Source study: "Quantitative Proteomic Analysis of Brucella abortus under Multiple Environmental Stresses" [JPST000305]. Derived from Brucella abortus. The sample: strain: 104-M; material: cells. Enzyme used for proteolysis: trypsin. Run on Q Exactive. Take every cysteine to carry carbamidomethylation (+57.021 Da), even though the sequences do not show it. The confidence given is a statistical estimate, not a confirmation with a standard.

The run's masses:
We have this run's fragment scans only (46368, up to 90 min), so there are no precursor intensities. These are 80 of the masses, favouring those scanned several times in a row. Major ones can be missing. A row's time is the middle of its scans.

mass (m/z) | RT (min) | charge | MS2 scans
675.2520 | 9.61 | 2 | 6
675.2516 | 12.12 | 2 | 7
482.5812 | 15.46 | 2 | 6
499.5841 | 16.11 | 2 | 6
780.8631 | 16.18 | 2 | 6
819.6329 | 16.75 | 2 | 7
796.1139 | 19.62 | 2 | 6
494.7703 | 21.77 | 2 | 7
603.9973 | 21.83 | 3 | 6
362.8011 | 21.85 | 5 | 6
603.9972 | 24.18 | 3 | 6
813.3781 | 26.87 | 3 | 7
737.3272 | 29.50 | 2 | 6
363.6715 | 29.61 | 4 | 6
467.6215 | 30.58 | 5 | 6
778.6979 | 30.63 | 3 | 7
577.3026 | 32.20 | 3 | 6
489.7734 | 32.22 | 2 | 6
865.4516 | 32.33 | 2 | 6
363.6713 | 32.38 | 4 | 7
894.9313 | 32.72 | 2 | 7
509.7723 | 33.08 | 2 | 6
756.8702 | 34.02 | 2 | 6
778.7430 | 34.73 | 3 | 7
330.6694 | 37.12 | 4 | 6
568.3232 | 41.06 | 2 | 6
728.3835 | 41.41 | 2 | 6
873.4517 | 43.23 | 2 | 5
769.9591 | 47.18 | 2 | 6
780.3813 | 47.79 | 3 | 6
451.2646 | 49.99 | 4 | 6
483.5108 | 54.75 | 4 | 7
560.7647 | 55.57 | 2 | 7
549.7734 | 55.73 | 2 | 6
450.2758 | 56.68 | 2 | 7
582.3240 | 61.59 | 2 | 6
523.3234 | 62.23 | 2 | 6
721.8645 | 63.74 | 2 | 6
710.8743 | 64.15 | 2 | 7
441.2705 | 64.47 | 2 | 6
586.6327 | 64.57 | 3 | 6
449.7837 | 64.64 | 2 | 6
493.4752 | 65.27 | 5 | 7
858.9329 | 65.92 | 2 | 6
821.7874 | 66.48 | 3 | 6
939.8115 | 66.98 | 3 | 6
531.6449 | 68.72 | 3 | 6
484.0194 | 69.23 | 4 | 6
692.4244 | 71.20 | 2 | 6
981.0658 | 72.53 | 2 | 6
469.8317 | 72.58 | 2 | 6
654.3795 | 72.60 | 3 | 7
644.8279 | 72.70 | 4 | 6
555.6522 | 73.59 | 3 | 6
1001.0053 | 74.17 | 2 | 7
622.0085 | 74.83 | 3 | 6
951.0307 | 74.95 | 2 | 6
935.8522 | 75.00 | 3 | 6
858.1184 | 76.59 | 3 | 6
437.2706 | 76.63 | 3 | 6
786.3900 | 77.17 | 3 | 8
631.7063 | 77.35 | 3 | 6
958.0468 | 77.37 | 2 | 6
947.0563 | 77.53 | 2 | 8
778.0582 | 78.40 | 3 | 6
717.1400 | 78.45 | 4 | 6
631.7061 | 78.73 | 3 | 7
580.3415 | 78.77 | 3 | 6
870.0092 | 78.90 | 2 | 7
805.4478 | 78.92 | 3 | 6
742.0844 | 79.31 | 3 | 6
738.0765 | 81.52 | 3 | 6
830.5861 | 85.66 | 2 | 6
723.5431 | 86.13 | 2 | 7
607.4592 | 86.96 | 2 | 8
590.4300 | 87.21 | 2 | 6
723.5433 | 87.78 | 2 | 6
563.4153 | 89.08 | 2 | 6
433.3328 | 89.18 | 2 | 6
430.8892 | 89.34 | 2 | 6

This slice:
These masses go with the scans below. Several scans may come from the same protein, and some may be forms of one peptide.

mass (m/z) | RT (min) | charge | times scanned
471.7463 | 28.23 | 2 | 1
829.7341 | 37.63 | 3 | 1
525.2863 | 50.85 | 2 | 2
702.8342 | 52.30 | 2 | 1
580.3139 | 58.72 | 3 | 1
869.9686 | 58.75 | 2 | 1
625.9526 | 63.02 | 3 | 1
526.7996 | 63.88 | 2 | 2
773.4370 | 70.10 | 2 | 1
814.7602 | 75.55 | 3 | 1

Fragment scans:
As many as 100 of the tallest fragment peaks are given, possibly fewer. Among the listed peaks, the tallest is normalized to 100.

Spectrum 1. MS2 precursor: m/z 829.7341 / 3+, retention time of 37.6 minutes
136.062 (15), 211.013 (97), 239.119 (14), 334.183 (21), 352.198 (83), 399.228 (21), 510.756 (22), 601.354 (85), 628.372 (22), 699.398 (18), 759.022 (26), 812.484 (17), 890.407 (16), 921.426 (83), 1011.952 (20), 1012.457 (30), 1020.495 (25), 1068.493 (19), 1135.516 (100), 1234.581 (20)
Fragment assignments:
921.426: y8
1020.495: y9 +V
510.756: y9^2+
1135.516: y10 +D
1234.581: y11 +V
890.407: y17^2+
1011.952: y19^2+ +DQ
1068.493: y20^2+ +I
352.198: b3 +LTH
334.183: b3-H2O
1012.457: y19^2+ isotope
Assignment: LTHIDQTGAANMVDVGSKDETER
P(correct): 90%

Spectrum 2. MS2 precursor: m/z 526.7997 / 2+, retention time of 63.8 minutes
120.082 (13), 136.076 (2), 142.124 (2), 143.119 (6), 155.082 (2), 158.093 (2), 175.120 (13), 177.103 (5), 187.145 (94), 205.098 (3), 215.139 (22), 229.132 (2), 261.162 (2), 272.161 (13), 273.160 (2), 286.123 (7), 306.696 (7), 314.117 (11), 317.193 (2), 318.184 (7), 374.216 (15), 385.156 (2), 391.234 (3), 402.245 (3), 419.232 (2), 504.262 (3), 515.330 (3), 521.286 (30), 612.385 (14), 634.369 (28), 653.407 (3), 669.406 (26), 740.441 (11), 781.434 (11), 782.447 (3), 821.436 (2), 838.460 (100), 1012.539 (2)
Fragment assignments:
175.120: y1 +R
317.193: y3 +AA
374.216: y4 +G
521.286: y5 +F
634.369: y6 +L
781.434: y7 +F
838.460: y8 +G
215.139: b2 +TL
272.161: b3 +G
419.232: b4 +F
158.093: y1-NH3
229.132: y2-NH3
504.262: y5-NH3
821.436: y8-NH3
187.145: a2
391.234: a4
177.103: int GF-CO
205.098: int GF
261.162: int FL
318.184: int LGF
120.082: F immonium
Assignment: TLGFLFGAAR
P(correct): 99%

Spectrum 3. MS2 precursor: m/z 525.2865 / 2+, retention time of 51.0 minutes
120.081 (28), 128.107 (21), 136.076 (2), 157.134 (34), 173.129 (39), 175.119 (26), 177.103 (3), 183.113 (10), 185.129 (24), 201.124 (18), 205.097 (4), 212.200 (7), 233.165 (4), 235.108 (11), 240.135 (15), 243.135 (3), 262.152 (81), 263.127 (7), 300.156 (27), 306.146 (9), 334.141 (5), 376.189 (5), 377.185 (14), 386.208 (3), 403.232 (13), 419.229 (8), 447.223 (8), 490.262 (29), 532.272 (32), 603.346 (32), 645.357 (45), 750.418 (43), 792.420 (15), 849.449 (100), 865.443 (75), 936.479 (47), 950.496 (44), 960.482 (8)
Fragment assignments:
175.119: y1 +R
262.152: y2 +S
490.262: y4 +ID
603.346: y5 +I
750.418: y6 +F
865.443: y7 +D
936.479: y8 +A
185.129: b2 +IA
300.156: b3 +D
447.223: b4 +F
157.134: a2
419.229: a4
334.141: int ADF
376.189: int DFI
120.081: F immonium
Assignment: IADFIIDSR
P(correct): 99%
Apparently also in the isolation window: VTGFLEIDR [z=2] - b2 201.124, y3 403.232, y4 532.272, y5 645.357, y7 849.449, y8 950.496

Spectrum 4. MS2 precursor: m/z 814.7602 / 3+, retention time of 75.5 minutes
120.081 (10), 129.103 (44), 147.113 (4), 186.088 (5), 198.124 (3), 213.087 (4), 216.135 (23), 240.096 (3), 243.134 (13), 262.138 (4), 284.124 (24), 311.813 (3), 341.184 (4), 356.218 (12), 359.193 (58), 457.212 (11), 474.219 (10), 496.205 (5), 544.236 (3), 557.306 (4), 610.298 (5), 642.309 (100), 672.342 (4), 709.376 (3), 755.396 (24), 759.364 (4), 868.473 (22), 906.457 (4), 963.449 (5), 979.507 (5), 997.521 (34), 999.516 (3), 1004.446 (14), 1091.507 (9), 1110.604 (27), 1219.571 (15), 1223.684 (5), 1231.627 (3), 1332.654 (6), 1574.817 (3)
Fragment assignments:
147.113: y1 +K
262.138: y2 +D
359.193: y3 +P
474.219: y4 +D
642.309: y6 +PA
755.396: y7 +L
868.473: y8 +L
997.521: y9 +E
1110.604: y10 +I
1223.684: y11 +L
216.135: b2 +SK
557.306: b5 +PML
672.342: b6 +D
759.364: b7 +S
963.449: b9 +FG
1091.507: b10 +Q
1219.571: b11 +Q
610.298: b11^2+
1332.654: b12 +L
1574.817: b14 +IE
129.103: y1-H2O
341.184: y3-H2O
979.507: y9-H2O
198.124: b2-H2O
186.088: int GQ
213.087: int DP
243.134: int IE
284.124: int PAD
356.218: int LIE
457.212: int PMLD
496.205: int PADPD
120.081: F immonium
Assignment: SKPMLDSFGQQLIELLPADPDK
P(correct): 99%

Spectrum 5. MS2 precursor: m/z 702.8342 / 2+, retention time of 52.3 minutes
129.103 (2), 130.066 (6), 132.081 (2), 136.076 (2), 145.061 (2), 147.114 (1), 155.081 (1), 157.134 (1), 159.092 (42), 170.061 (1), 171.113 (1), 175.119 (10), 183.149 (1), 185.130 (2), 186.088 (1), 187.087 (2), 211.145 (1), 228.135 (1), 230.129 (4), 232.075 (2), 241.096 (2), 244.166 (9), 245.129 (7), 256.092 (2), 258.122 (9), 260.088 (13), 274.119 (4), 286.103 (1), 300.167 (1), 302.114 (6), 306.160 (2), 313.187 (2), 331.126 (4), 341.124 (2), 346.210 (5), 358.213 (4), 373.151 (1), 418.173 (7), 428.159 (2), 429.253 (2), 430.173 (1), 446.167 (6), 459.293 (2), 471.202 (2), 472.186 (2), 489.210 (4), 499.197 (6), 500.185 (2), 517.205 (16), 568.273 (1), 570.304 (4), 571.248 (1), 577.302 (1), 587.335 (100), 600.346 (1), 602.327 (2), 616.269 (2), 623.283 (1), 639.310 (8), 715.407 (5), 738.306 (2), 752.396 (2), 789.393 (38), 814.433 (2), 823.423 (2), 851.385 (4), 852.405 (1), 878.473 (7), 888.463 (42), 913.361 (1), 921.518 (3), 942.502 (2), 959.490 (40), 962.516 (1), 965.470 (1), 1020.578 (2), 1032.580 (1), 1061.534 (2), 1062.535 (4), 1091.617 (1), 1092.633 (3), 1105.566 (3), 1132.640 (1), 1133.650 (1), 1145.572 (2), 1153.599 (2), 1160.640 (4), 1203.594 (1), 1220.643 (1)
Fragment assignments:
175.119: y1 +R
306.160: y2 +M
587.335: y5 +PAL
789.393: y7 +SD
888.463: y8 +V
959.490: y9 +A
1145.572: y10 +W
145.061: b2 +SG
260.088: b3 +D
446.167: b4 +W
517.205: b5 +A
616.269: b6 +V
570.304: y5-NH3
428.159: b4-H2O
499.197: b5-H2O
418.173: a4
489.210: a5
157.134: int AL-CO
171.113: int AV
185.130: int AL
230.129: int WA-CO
258.122: int WA
274.119: int DW-CO
302.114: int DW
373.151: int DWA
430.173: int GDWA
159.092: W immonium
Assignment: SGDWAVSDPALMR
P(correct): 99%

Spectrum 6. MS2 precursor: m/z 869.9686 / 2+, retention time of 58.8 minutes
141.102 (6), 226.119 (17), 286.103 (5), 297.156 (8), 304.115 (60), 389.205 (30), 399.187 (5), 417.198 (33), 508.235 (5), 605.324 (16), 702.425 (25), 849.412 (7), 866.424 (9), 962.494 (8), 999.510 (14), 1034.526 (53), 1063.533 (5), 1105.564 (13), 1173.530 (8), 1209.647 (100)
Fragment assignments:
702.425: y6
999.510: y8 +CH
1209.647: y10 +PL
605.324: y10^2+
304.115: b3 +TSD
417.198: b4 +L
286.103: b3-H2O
399.187: b4-H2O
389.205: a4
508.235: int PLCH
Assignment: TSDLIPLCHPLMLTK
P(correct): 90%

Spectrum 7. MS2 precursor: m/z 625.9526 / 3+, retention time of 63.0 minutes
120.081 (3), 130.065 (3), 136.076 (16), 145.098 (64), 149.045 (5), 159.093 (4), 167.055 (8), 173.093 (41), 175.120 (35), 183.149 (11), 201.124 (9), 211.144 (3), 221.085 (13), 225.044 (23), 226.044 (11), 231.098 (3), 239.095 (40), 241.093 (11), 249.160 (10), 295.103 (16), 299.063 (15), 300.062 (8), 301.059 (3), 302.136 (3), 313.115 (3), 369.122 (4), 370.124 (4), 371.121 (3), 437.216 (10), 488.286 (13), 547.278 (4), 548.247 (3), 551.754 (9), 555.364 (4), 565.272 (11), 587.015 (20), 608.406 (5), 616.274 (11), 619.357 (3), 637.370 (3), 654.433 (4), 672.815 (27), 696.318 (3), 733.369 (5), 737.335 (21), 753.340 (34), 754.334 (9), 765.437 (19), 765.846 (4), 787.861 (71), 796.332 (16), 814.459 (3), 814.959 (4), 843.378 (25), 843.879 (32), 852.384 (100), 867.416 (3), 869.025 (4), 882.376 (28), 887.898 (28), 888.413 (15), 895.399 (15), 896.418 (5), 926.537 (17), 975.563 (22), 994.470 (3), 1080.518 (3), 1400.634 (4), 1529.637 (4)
Fragment assignments: no assignments
Assignment: no reliable match

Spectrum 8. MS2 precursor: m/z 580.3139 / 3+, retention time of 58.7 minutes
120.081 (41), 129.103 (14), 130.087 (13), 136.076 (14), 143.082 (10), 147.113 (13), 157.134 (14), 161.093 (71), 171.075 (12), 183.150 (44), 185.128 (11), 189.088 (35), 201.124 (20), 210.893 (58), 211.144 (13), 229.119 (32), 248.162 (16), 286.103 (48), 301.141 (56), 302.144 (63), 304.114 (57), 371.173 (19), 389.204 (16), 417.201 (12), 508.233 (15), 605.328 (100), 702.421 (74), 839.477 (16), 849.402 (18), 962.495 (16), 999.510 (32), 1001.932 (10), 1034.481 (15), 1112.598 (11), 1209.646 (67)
Same neutral mass as scan 6, in a different charge state and at about the same time. Shared peaks include that scan's b3, b4, y6, y8, y10 and y10^2+.
Fragment assignments:
147.113: y1 +K
248.162: y2 +T
702.421: y6
839.477: y7 +H
999.510: y8 +C
1112.598: y9 +L
1209.646: y10 +P
605.328: y10^2+
189.088: b2 +TS
304.114: b3 +D
417.201: b4 +L
129.103: y1-H2O
130.087: y1-NH3
171.075: b2-H2O
286.103: b3-H2O
161.093: a2
389.204: a4
183.150: int IP-CO
201.124: int DL-CO
211.144: int IP
229.119: int DL
371.173: int PLC
508.233: int PLCH
Assignment: TSDLIPLCHPLMLTK
P(correct): 99%

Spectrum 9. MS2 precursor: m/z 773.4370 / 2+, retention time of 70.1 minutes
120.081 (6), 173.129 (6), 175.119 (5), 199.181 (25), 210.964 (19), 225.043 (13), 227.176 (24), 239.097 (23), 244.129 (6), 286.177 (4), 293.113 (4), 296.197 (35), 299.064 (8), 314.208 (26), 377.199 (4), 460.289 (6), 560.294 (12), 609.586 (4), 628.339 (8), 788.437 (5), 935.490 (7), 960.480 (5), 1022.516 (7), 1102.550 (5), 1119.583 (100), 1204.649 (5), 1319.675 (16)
Fragment assignments:
175.119: y1 +R
460.289: y4 +TAL
788.437: y7 +VND
935.490: y8 +F
1022.516: y9 +S
1119.583: y10 +P
560.294: y10^2+
227.176: b2 +LL
314.208: b3 +S
1102.550: y10-NH3
296.197: b3-H2O
199.181: a2
286.177: int TAL
120.081: F immonium
Assignment: LLSLPSFVNDTALR
P(correct): 99%

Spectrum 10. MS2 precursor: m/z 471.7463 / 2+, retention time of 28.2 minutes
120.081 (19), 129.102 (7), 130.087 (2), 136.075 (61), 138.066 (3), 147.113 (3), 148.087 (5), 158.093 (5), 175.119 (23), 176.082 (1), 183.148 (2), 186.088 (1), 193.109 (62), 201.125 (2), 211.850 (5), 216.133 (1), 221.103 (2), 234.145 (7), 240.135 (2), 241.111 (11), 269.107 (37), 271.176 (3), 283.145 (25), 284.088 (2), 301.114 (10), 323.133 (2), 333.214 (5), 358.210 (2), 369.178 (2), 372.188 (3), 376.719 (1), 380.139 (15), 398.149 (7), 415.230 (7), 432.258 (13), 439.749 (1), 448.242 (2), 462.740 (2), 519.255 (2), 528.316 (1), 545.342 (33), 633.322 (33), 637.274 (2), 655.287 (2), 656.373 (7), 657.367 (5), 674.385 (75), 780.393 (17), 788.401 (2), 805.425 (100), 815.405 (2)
Fragment assignments:
175.119: y1 +R
432.258: y4 +GSI
545.342: y5 +I
674.385: y6 +E
805.425: y7 +M
269.107: b2 +HM
398.149: b3 +E
655.287: b6 +IGS
158.093: y1-NH3
271.176: y2-NH3
358.210: y3-NH3
415.230: y4-NH3
528.316: y5-NH3
656.373: y6-H2O
788.401: y7-NH3
380.139: b3-H2O
637.274: b6-H2O
241.111: a2
462.740: precursor-H2O^2+
201.125: int SI
Assignment: HMEIGSIR
P(correct): 99%
Apparently also in the isolation window: YFGQDVSK [z=2] - y1 147.113, y2 234.145, y3 333.214, y4 448.242, y6 633.322, y7 780.393

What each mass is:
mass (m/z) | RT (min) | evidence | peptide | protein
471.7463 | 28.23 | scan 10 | HMEIGSIR | moaC
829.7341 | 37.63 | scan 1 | LTHIDQTGAANMVDVGSKDETER | moaC
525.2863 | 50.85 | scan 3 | IADFIIDSR | Colicin V production protein, hypothetical (Q57ER9)
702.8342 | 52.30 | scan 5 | SGDWAVSDPALMR | moaC
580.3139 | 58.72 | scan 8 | TSDLIPLCHPLMLTK | moaC
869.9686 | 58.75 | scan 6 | TSDLIPLCHPLMLTK | moaC
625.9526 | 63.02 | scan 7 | unknown | -
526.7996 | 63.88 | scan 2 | TLGFLFGAAR | Colicin V production protein, hypothetical (Q57ER9)
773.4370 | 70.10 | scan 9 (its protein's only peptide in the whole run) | LLSLPSFVNDTALR | recO (rests on one peptide)
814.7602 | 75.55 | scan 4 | SKPMLDSFGQQLIELLPADPDK | Colicin V production protein, hypothetical (Q57ER9)

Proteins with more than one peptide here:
- Scans 1, 5, 6, 8 and 10: 4 peptides of Cyclic pyranopterin monophosphate synthase (moaC, Q57CZ7). These scans cover residues 5-27, 70-84, 137-144 and 153-165 of its 165 residues.
- Scans 2, 3 and 4: 3 peptides of Colicin V production protein, hypothetical (BruAb1_0470, Q57ER9). These scans cover residues 87-95, 102-111 and 140-161 of its 192 residues.